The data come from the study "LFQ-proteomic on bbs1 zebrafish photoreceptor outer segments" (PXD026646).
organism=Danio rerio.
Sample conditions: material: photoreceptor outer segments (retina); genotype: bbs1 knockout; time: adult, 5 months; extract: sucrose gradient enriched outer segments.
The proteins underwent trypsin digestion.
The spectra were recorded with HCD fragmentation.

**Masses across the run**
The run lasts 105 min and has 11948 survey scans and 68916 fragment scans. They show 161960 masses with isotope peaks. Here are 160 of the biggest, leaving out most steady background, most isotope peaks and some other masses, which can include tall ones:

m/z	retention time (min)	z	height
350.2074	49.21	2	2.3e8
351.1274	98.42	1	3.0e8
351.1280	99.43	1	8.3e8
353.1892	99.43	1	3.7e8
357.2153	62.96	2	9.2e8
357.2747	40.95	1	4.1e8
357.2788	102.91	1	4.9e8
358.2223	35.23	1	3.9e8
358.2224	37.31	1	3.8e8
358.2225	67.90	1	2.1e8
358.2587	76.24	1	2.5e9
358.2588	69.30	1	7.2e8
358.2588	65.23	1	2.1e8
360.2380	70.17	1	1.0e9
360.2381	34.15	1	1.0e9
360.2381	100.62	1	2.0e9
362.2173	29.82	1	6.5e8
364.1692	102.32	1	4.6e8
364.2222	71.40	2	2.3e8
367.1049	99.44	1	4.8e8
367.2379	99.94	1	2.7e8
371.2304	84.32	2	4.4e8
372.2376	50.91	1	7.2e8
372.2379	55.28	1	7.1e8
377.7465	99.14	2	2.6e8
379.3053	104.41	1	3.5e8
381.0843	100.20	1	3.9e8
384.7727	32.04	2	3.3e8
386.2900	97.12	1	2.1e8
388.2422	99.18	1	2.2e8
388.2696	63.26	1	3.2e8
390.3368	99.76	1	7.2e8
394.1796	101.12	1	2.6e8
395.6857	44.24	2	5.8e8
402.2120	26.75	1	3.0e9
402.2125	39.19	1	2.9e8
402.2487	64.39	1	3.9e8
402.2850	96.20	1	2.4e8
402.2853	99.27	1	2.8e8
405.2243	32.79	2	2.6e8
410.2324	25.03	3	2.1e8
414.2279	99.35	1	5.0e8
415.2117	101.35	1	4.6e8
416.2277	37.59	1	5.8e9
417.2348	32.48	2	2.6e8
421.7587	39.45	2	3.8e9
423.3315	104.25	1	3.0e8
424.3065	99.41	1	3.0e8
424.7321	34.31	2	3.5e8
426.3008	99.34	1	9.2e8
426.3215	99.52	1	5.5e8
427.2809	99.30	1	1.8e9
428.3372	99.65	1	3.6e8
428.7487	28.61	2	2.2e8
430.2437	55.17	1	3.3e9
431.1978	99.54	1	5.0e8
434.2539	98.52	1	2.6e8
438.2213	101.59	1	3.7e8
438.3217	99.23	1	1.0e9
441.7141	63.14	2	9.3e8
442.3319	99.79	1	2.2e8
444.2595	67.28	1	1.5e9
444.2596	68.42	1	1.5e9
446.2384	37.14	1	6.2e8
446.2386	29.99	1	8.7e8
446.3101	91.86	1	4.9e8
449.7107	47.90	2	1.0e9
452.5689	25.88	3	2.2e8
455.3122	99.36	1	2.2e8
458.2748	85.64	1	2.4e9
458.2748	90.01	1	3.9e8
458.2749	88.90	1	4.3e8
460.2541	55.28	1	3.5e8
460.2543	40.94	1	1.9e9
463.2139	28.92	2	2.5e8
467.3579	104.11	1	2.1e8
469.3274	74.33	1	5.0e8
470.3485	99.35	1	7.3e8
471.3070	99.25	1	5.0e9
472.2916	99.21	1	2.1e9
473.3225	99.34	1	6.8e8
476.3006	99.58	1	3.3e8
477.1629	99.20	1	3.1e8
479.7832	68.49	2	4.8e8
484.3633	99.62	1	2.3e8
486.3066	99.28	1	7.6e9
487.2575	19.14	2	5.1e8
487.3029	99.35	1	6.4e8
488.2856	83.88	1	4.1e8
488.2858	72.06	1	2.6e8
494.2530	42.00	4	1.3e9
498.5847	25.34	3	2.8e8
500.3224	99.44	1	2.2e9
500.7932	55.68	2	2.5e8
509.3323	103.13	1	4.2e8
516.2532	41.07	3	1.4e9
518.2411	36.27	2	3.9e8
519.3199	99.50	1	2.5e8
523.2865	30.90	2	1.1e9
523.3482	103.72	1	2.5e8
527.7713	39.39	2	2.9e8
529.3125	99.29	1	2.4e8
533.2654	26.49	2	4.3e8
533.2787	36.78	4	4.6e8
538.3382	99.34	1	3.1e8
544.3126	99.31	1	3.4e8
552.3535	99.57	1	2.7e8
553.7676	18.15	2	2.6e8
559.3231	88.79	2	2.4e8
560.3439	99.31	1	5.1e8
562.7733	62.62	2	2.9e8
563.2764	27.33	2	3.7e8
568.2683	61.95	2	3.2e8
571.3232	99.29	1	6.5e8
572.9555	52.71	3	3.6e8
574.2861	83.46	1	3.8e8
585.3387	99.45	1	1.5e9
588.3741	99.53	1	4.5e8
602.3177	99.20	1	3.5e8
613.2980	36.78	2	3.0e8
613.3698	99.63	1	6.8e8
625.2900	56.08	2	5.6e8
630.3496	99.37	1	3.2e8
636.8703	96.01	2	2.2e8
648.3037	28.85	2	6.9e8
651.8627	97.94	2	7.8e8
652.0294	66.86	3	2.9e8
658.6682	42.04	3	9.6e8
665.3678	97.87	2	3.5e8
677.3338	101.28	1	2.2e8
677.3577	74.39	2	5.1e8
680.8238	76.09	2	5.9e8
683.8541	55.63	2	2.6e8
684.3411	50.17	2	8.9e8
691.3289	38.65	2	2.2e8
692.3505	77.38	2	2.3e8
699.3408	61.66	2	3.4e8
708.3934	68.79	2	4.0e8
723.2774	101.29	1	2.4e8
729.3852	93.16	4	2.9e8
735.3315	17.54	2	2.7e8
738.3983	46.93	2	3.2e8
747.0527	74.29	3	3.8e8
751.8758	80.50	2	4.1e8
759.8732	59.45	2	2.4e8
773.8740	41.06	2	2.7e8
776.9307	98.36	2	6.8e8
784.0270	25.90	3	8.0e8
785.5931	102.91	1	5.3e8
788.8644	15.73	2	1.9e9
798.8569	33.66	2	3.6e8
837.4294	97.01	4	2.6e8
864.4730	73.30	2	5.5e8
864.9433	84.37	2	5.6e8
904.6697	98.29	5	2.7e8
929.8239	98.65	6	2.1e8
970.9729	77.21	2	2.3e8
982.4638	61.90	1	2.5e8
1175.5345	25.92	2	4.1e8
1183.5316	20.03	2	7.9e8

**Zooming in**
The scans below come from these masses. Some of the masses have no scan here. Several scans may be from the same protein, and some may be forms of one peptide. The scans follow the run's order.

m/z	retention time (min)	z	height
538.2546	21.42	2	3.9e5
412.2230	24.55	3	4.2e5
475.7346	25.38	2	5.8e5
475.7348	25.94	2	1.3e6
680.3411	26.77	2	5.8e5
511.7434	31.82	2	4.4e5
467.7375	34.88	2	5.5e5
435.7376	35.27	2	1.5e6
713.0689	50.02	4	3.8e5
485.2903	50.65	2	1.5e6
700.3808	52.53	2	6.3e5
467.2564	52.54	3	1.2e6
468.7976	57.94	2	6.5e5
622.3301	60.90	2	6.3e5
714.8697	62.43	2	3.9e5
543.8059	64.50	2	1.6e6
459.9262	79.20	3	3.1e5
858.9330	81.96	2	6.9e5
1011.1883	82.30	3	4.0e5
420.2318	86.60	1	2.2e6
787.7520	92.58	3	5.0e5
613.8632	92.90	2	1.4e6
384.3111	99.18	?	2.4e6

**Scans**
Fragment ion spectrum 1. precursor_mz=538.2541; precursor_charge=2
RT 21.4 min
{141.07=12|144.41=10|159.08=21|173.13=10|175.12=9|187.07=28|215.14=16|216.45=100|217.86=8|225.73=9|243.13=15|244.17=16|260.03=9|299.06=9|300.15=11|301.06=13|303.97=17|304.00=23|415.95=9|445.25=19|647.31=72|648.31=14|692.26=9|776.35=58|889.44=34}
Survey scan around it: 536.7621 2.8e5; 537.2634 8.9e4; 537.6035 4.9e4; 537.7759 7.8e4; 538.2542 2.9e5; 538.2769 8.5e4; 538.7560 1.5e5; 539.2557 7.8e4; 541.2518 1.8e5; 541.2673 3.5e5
Identified fragments:
  159.08 a2
  175.12 y1
  187.07 b2
  215.14 int. EL-CO
  243.13 int. EL
  300.15 b3
  445.25 y4
  647.31 y6
  776.35 y7
  889.44 y8
Best candidate: GELESDNGVR (99%)
Source protein: Sodium/potassium-transporting ATPase subunit beta (atp1b1a, Q6NYH5)

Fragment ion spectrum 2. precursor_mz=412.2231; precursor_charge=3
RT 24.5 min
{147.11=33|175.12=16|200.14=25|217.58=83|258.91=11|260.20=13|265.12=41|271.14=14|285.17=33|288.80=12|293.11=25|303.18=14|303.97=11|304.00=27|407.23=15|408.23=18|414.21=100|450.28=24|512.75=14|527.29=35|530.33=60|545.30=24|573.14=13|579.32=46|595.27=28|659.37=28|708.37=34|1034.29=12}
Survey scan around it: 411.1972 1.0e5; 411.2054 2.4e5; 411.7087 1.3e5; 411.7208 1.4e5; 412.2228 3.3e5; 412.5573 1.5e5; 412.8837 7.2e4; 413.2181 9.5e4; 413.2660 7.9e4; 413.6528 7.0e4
Identified fragments:
  147.11 y1
  285.17 b2
  414.21 b3
  450.28 y3
  527.29 b4
  579.32 y4
  708.37 y5
Best candidate: RQELEEFRK (99%)
Source protein: Synembryn (si:dkey-94f20.4, A0A8M9PWP6)

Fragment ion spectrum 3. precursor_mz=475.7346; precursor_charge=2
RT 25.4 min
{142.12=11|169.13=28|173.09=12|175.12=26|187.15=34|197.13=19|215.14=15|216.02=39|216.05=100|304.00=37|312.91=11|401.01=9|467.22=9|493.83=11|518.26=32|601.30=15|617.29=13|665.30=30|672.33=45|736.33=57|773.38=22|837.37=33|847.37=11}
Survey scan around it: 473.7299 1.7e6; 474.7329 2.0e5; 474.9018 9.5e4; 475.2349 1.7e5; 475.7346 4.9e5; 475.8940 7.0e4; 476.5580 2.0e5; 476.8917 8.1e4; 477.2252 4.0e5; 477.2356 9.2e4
Identified fragments:
  173.09 int. TA
  175.12 y1
  187.15 a2
  197.13 b2-H2O
  215.14 b2
  467.22 p-NH3++
  518.26 y4
  601.30 y5-CH4SO
  665.30 y5
  672.33 y6-CH4SO
  736.33 y6
  773.38 y7-CH4SO
Best candidate: LTAM[Oxidation]DVER (99%)
Source protein: Synembryn (si:dkey-94f20.4, A0A8M9PWP6)

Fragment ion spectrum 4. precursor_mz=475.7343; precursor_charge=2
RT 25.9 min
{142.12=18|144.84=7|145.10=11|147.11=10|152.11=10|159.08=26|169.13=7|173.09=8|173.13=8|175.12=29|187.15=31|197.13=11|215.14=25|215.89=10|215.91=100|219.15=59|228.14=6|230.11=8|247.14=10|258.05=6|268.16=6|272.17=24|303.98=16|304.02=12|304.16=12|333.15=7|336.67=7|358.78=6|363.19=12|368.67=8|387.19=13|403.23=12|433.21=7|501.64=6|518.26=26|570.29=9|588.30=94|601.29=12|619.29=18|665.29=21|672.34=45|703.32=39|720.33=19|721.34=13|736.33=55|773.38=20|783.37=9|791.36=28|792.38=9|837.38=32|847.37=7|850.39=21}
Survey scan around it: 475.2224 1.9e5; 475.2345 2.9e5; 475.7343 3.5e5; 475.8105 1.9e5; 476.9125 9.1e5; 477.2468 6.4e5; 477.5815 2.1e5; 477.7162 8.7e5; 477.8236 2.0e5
The same precursor as scan 3. Shared peaks include scan 3's b2, y1, y4, y5 and y6.
Identified fragments:
  175.12 y1
  187.15 a2
  197.13 b2-H2O
  215.14 b2
  268.16 b3-H2O
  304.16 y2
  333.15 y5++
  368.67 y6++
  403.23 y3
  433.21 b4
  518.26 y4
  601.29 y5-CH4SO
  665.29 y5
  672.34 y6-CH4SO
  736.33 y6
  773.38 y7-CH4SO
  837.38 y7
Best candidate: LTAM[Oxidation]DVER (99%)
Source protein: Synembryn (si:dkey-94f20.4, A0A8M9PWP6)
Further peaks fit a co-eluting peptide: SAATWEER, charge 2, m/z 475.22; its peaks: b2 159.08, b3 230.11, y4 619.29, y5 720.33, y6 791.36

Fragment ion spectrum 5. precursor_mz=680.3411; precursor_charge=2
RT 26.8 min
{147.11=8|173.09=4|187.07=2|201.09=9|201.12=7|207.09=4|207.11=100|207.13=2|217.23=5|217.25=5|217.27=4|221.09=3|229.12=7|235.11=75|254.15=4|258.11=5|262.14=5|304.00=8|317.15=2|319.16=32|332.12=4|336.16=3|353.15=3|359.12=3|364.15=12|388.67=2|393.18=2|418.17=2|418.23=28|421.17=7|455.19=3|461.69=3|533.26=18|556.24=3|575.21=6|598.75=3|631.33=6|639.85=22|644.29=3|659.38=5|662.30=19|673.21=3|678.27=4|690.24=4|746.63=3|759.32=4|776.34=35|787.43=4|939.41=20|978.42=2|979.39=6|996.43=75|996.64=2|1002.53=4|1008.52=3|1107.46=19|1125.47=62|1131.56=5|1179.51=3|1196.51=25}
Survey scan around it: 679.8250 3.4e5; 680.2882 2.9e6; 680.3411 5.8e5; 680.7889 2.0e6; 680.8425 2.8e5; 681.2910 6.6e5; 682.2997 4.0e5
Identified fragments:
  147.11 y1
  201.12 a2
  229.12 b2
  659.38 y6
  787.43 y7
  1002.53 y9
  1131.56 y10
Best candidate: VEESQQAQEALK (50%)
Source protein: Synembryn (si:dkey-94f20.4, A0A8M9PWP6), if the peptide is right

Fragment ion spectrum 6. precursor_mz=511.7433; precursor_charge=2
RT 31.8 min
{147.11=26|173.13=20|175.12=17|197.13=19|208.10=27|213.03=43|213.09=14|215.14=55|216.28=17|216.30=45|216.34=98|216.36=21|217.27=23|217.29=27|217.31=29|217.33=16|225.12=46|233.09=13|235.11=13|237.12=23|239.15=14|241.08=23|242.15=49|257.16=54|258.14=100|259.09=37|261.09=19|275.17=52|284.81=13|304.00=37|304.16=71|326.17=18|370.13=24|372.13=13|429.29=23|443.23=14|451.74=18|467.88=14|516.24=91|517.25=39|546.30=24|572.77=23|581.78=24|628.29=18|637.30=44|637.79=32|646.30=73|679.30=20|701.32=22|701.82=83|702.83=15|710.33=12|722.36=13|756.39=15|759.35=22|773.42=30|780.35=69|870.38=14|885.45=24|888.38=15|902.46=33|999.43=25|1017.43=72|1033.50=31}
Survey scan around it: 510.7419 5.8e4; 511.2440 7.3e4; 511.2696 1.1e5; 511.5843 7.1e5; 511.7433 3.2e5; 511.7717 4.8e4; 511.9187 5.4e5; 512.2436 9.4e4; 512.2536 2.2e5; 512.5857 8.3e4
Identified fragments:
  175.12 y1
  215.14 a2
  225.12 b2-H2O
  304.16 y2
  326.17 b3-H2O
  516.24 y4
  679.30 y5
  701.32 b6-H2O
  780.35 y6
Best candidate: EITYPDER (90%)
Source protein: Uncharacterized protein isoform X1 (LOC100006764, A0A8M1Q2B3)

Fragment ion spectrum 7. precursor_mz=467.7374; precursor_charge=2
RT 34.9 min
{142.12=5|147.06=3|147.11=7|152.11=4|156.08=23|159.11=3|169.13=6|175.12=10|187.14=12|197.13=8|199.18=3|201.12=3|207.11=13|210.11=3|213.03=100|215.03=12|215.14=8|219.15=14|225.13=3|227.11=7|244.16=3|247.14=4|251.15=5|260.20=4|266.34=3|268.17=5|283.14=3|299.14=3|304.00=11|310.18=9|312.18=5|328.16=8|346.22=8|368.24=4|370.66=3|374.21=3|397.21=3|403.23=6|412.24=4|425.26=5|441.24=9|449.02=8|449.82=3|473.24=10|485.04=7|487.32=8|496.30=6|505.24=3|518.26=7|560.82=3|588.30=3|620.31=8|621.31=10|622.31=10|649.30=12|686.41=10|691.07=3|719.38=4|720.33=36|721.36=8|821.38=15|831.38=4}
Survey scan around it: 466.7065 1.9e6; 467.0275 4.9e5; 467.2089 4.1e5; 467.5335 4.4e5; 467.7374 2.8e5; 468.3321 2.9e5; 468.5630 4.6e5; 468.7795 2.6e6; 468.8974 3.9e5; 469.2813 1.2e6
Against scan 4, the neutral mass is about 15.99 Da lighter. The peaks in common include that scan's b2, y1, y3 and y4. Shifted by that mass: scan 4's y5 to 649.30, y6 to 720.33, y7 to 821.38.
Identified fragments:
  175.12 y1
  187.14 a2
  197.13 b2-H2O
  215.14 b2
  268.17 b3-H2O
  403.23 y3
  518.26 y4
  649.30 y5
  720.33 y6
  821.38 y7
Best candidate: LTAMDVER (99%)
Source protein: Synembryn (si:dkey-94f20.4, A0A8M9PWP6)

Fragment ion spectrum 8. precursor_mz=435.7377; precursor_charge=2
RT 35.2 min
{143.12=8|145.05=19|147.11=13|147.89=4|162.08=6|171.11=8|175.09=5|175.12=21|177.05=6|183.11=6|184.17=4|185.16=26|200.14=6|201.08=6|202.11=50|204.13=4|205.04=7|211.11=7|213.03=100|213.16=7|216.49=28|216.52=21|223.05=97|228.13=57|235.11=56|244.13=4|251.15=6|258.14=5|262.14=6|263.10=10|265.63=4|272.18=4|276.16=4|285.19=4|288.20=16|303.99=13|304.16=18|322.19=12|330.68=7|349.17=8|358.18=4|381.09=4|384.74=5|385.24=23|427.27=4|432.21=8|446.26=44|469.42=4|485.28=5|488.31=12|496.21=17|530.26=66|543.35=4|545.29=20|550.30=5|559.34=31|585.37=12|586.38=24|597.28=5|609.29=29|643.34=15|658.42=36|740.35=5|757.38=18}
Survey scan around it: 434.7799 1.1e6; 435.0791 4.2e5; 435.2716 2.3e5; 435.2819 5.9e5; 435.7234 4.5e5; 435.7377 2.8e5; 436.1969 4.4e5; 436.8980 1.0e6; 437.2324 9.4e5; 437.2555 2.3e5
Identified fragments:
  175.12 y1
  200.14 a2
  211.11 b2-NH3
  228.13 b2
  265.63 y4++
  304.16 y2
  530.26 y4
  643.34 y5
  740.35 y6-NH3
  757.38 y6
Best candidate: INIPEER (75%)
Source protein: 6-phosphogluconolactonase isoform X1 (pgls, A0AC58IMV8), if the peptide is right

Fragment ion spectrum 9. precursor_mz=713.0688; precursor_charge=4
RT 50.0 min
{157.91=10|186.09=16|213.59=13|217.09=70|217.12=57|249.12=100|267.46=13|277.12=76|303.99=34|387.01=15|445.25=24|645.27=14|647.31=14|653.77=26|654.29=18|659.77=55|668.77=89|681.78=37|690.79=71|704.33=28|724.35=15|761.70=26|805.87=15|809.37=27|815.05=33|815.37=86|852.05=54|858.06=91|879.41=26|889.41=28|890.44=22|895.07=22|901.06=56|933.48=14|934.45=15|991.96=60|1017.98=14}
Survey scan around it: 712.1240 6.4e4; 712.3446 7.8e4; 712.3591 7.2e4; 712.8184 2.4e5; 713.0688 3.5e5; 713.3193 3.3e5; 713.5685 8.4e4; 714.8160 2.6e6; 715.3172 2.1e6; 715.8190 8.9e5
Identified fragments:
  249.12 a2
  277.12 b2
  445.25 y4
  647.31 y6
  704.33 y18+++
  724.35 y13++
  761.70 y20+++
  805.87 y14++
  815.05 y21+++
  858.06 y22+++
  879.41 y15++
  901.06 y23+++
  991.96 y17++
Best candidate: FEEC[Carbamidomethyl]GDKPQFYTDRGELESDNGVR with an M+1 precursor (90%)
Source protein: Sodium/potassium-transporting ATPase subunit beta (atp1b1a, Q6NYH5)

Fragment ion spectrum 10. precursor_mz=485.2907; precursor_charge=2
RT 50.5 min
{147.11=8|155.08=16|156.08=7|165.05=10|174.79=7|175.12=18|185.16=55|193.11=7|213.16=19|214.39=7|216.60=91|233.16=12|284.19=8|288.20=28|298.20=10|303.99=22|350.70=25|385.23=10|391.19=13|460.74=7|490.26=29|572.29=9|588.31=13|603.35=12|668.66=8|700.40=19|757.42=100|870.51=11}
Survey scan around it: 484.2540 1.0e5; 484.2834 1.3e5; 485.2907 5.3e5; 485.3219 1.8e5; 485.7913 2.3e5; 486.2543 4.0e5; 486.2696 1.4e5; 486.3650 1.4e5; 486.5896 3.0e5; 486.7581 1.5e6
Identified fragments:
  155.08 int. GP
  175.12 y1
  185.16 a2
  213.16 b2
  350.70 y6++
  391.19 y3
  490.26 y4
  603.35 y5
  700.40 y6
  757.42 y7
  870.51 y8
Best candidate: VLGPLVTDR (99%)
Source protein: Synembryn (si:dkey-94f20.4, A0A8M9PWP6)

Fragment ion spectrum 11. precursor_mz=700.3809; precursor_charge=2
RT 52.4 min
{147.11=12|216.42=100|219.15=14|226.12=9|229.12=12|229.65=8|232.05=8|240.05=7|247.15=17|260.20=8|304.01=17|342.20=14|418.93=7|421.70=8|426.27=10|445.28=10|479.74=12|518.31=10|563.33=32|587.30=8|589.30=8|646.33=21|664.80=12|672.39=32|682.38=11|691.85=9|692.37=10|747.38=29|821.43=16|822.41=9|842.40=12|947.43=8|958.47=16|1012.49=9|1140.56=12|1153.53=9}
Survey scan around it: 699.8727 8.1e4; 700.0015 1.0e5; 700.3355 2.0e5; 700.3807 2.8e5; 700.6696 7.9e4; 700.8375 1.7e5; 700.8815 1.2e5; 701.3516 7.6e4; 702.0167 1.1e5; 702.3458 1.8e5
Identified fragments:
  147.11 y1
  260.20 y2
  421.70 b7++
  445.28 y4
  842.40 b7
  1012.49 b9
  1140.56 b10
Best candidate: REEEANLLGQIK (90%)
Source protein: Sodium/potassium-transporting ATPase subunit beta (atp1b1a, Q6NYH5)

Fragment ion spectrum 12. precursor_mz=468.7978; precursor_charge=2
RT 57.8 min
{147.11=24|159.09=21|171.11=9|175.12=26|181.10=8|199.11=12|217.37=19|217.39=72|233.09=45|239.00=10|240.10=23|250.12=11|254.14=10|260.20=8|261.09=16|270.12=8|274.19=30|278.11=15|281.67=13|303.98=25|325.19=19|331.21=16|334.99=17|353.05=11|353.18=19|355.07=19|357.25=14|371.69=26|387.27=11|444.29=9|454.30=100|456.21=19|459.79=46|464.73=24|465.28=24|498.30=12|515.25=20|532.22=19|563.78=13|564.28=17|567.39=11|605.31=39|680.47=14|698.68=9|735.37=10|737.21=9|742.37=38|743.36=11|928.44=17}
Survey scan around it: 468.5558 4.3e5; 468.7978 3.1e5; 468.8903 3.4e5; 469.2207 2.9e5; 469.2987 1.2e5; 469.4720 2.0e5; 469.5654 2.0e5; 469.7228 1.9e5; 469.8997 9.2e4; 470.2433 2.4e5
Identified fragments:
  147.11 y1
  240.10 b2-NH3
  260.20 y2
  353.18 b3-NH3
  357.25 y3
  454.30 y4
  459.79 p-H2O++
  465.28 b4-H2O
  567.39 y5
  680.47 y6
Best candidate: QQILPPLK (99%)
Source protein: Synembryn (si:dkey-94f20.4, A0A8M9PWP6)

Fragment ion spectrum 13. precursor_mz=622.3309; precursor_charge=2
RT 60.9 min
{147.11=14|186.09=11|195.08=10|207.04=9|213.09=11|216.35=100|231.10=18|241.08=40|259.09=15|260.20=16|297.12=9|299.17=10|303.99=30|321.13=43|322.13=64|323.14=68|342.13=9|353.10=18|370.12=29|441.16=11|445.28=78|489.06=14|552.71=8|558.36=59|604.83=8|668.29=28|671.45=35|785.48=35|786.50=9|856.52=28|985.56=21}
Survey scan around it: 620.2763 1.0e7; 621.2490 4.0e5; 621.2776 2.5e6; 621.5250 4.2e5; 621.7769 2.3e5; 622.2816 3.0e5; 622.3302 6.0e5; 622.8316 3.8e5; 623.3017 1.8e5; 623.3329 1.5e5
Relative to scan 11, this peptide measures about 156.10 Da lighter. The peaks in common include scan 11's y1, y2 and y4.
Identified fragments:
  147.11 y1
  186.09 int. AN
  231.10 a2
  241.08 b2-H2O
  259.09 b2
  260.20 y2
  299.17 int. ANL
  370.12 b3-H2O
  441.16 b4-H2O
  445.28 y4
  558.36 y5
  668.29 b6-H2O
  671.45 y6
  785.48 y7
  856.52 y8
  985.56 y9
Best candidate: EEEANLLGQIK (99%)
Source protein: Sodium/potassium-transporting ATPase subunit beta (atp1b1a, Q6NYH5)

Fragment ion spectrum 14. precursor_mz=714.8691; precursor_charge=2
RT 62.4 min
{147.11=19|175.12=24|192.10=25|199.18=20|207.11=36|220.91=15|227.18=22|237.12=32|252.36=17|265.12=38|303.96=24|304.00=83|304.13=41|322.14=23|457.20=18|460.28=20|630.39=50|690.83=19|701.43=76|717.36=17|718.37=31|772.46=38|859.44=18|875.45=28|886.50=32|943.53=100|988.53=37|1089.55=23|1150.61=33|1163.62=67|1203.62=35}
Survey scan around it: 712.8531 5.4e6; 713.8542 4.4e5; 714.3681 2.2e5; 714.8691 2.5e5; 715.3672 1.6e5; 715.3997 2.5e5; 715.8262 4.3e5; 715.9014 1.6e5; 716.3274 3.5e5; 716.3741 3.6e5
Identified fragments:
  175.12 y1
  199.18 int. LL-CO
  227.18 int. LL
  237.12 a2
  265.12 b2
  304.13 b3-H2O
  322.14 b3
  460.28 y4
  630.39 y6
  701.43 y7
  772.46 y8
  886.50 y9
  943.53 y10
  1163.62 y12
Best candidate: YTGYGNAAGLLATR with an M+1 precursor (99%)
Source protein: Synembryn (si:dkey-94f20.4, A0A8M9PWP6)

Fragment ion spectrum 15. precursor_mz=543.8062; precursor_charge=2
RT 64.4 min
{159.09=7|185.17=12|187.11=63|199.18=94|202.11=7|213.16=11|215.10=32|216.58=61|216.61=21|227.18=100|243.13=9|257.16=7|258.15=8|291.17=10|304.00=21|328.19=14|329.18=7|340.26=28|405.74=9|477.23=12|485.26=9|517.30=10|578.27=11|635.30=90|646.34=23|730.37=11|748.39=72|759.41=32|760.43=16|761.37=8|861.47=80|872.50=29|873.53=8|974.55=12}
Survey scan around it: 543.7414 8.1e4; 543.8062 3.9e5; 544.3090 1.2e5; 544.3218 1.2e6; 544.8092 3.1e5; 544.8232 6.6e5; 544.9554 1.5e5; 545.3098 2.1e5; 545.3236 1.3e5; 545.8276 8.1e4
Identified fragments:
  187.11 a2
  215.10 b2
  258.15 y2-NH3
  328.19 b3
  485.26 int. LLEE
  517.30 y4
  646.34 y5
  759.41 y6
  872.50 y7
Best candidate: DVLLEEIQK (99%)
Source protein: Guanylate kinase (guk1a, A0A2R8RJH6)

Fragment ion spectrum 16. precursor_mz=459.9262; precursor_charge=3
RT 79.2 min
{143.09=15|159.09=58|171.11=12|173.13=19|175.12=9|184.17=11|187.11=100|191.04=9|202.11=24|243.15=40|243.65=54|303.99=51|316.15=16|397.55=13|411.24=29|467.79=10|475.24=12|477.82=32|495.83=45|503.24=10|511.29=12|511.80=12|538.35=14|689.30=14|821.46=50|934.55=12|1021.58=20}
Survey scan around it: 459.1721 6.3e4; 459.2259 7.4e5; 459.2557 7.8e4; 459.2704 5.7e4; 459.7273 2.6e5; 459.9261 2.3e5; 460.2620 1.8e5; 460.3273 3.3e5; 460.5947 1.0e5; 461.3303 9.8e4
Identified fragments:
  159.09 imm(W)
  171.11 b2
  175.12 y1
  411.24 y7++
  467.79 y8++
  511.29 y9++
  538.35 y4
  821.46 y7
  934.55 y8
  1021.58 y9
Best candidate: LGWSIGPEHLIR (99%)
Source protein: Kynurenine--oxoglutarate transaminase 3 (kyat3, Q7T3E5)

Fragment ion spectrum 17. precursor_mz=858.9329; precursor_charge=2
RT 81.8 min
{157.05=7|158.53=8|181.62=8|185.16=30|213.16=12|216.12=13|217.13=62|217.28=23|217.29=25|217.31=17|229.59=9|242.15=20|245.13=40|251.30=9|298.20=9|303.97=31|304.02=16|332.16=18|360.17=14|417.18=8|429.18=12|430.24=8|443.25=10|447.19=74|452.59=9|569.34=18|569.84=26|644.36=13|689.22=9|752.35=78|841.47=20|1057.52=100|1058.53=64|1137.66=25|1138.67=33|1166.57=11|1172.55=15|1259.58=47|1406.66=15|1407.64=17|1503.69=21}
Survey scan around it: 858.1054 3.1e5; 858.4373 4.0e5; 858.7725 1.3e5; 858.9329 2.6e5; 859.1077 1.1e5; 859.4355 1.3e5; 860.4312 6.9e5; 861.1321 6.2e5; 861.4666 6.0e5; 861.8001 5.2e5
Identified fragments:
  185.16 a2
  213.16 b2
  332.16 int. PFS
  447.19 int. PFSD
  752.35 y13++
  1057.52 y9
  1172.55 y10
  1259.58 y11
  1503.69 y13
Best candidate: LVPFSDPESTYGLYK with an M+1 precursor (90%)
Source protein: 6-phosphogluconolactonase isoform X1 (pgls, A0AC58IMV8)

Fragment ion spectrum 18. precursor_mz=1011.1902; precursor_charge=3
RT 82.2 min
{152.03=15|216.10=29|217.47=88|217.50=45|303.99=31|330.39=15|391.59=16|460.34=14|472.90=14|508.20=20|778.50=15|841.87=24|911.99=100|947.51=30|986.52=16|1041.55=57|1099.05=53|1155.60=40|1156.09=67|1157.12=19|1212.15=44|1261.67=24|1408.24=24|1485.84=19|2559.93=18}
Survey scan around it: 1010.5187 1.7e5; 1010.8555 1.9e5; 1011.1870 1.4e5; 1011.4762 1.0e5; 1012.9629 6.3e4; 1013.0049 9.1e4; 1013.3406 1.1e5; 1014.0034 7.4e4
Identified fragments:
  216.10 b2
  508.20 b4
  911.99 y16++
  947.51 y17++
  1041.55 y19++
  1099.05 y20++
  1155.60 y21++
  1156.09 y21++ isotope
  1212.15 y22++
  1261.67 y23++
Best candidate: SQYEVLLDSTAPPIRVEESQQAQEALK with an M+2 precursor (90%)
Source protein: Synembryn (si:dkey-94f20.4, A0A8M9PWP6)

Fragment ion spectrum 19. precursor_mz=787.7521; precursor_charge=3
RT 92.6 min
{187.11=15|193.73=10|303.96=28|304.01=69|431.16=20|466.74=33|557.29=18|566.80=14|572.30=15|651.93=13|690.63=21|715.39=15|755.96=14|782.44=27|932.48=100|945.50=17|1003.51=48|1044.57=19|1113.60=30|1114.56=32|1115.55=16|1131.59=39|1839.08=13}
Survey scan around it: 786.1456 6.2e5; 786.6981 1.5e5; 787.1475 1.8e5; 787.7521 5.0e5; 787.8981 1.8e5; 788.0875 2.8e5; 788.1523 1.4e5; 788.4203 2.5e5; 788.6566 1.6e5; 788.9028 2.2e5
Identified fragments:
  187.11 int. VS
  431.16 int. PSMD
  466.74 y8++
  557.29 b10-H2O++
  572.30 b5
  715.39 b13++
  782.44 b7
  932.48 y8
  945.50 b8
  1003.51 y9
  1044.57 b9
  1113.60 b10-H2O
  1114.56 b10-NH3
  1131.59 b10
Best candidate: KTDLNPIYVSVQAPSMDILEK (90%)
Source protein: Guanylate kinase (guk1a, A0A2R8RJH6)

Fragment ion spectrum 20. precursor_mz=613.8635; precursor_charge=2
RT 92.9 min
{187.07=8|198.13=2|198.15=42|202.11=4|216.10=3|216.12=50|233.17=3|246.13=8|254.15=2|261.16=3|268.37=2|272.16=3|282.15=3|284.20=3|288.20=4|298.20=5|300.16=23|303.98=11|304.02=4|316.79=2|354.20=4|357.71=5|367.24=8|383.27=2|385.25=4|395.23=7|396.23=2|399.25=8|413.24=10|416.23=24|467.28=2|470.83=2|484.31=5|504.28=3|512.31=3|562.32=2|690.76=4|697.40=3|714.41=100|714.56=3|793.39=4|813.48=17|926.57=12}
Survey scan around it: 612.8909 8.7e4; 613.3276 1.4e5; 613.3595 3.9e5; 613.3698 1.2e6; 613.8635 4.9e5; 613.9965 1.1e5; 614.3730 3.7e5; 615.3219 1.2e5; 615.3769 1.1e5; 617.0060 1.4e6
Identified fragments:
  187.07 b2
  272.16 a3
  282.15 b3-H2O
  284.20 int. GLL
  288.20 y2
  300.16 b3
  357.71 y6++
  383.27 int. GLLV
  385.25 a4
  395.23 b4-H2O
  413.24 b4
  484.31 a5
  504.28 y4
  512.31 b5
  714.41 y6
  813.48 y7
  926.57 y8
Best candidate: EGLLVPLSELR with an M+1 precursor (99%)
Source protein: Synembryn (si:dkey-94f20.4, A0A8M9PWP6)

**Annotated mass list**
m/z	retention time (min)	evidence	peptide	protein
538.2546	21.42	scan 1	GELESDNGVR	atp1b1a
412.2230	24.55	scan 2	RQELEEFRK	si:dkey-94f20.4
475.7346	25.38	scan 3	LTAM[Oxidation]DVER	si:dkey-94f20.4
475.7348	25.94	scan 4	LTAM[Oxidation]DVER	si:dkey-94f20.4
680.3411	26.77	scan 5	VEESQQAQEALK (uncertain)	si:dkey-94f20.4, if the peptide is right
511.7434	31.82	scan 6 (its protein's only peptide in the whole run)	EITYPDER	Uncharacterized protein isoform X1 (A0A8M1Q2B3) (rests on one peptide)
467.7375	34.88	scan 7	LTAMDVER	si:dkey-94f20.4
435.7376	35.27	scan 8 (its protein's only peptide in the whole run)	INIPEER (uncertain)	pgls, if the peptide is right (rests on one peptide)
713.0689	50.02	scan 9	FEEC[Carbamidomethyl]GDKPQFYTDRGELESDNGVR with an M+1 precursor	atp1b1a
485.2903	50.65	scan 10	VLGPLVTDR	si:dkey-94f20.4
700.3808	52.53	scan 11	REEEANLLGQIK	atp1b1a
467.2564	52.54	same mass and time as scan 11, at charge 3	REEEANLLGQIK	atp1b1a
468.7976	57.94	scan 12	QQILPPLK	si:dkey-94f20.4
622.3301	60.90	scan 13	EEEANLLGQIK	atp1b1a
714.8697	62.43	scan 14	YTGYGNAAGLLATR with an M+1 precursor	si:dkey-94f20.4
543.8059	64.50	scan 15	DVLLEEIQK	guk1a
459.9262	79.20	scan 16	LGWSIGPEHLIR	kyat3
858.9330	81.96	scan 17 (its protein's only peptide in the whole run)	LVPFSDPESTYGLYK with an M+1 precursor	pgls (rests on one peptide)
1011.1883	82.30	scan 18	SQYEVLLDSTAPPIRVEESQQAQEALK with an M+2 precursor	si:dkey-94f20.4
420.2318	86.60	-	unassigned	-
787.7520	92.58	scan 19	KTDLNPIYVSVQAPSMDILEK	guk1a
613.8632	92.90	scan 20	EGLLVPLSELR with an M+1 precursor	si:dkey-94f20.4
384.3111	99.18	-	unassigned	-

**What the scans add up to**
- Scans 1, 9, 11 and 13: 4 peptides of Sodium/potassium-transporting ATPase subunit beta (atp1b1a, Q6NYH5). These scans cover residues 122-145 and 220-231 of its 306 residues.
- Scans 2, 3, 4, 7, 10, 12, 14, 18 and 20: 7 peptides of Synembryn (si:dkey-94f20.4, A0A8M9PWP6). These scans cover residues 9-16, 56-64, 125-133, 350-376, 505-512, 561-574 and 660-670 of its 690 residues. Scan 5 may belong here too.
- Scans 15 and 19: 2 peptides of Guanylate kinase (guk1a, A0A2R8RJH6). These scans cover residues 124-144 and 195-203 of its 211 residues.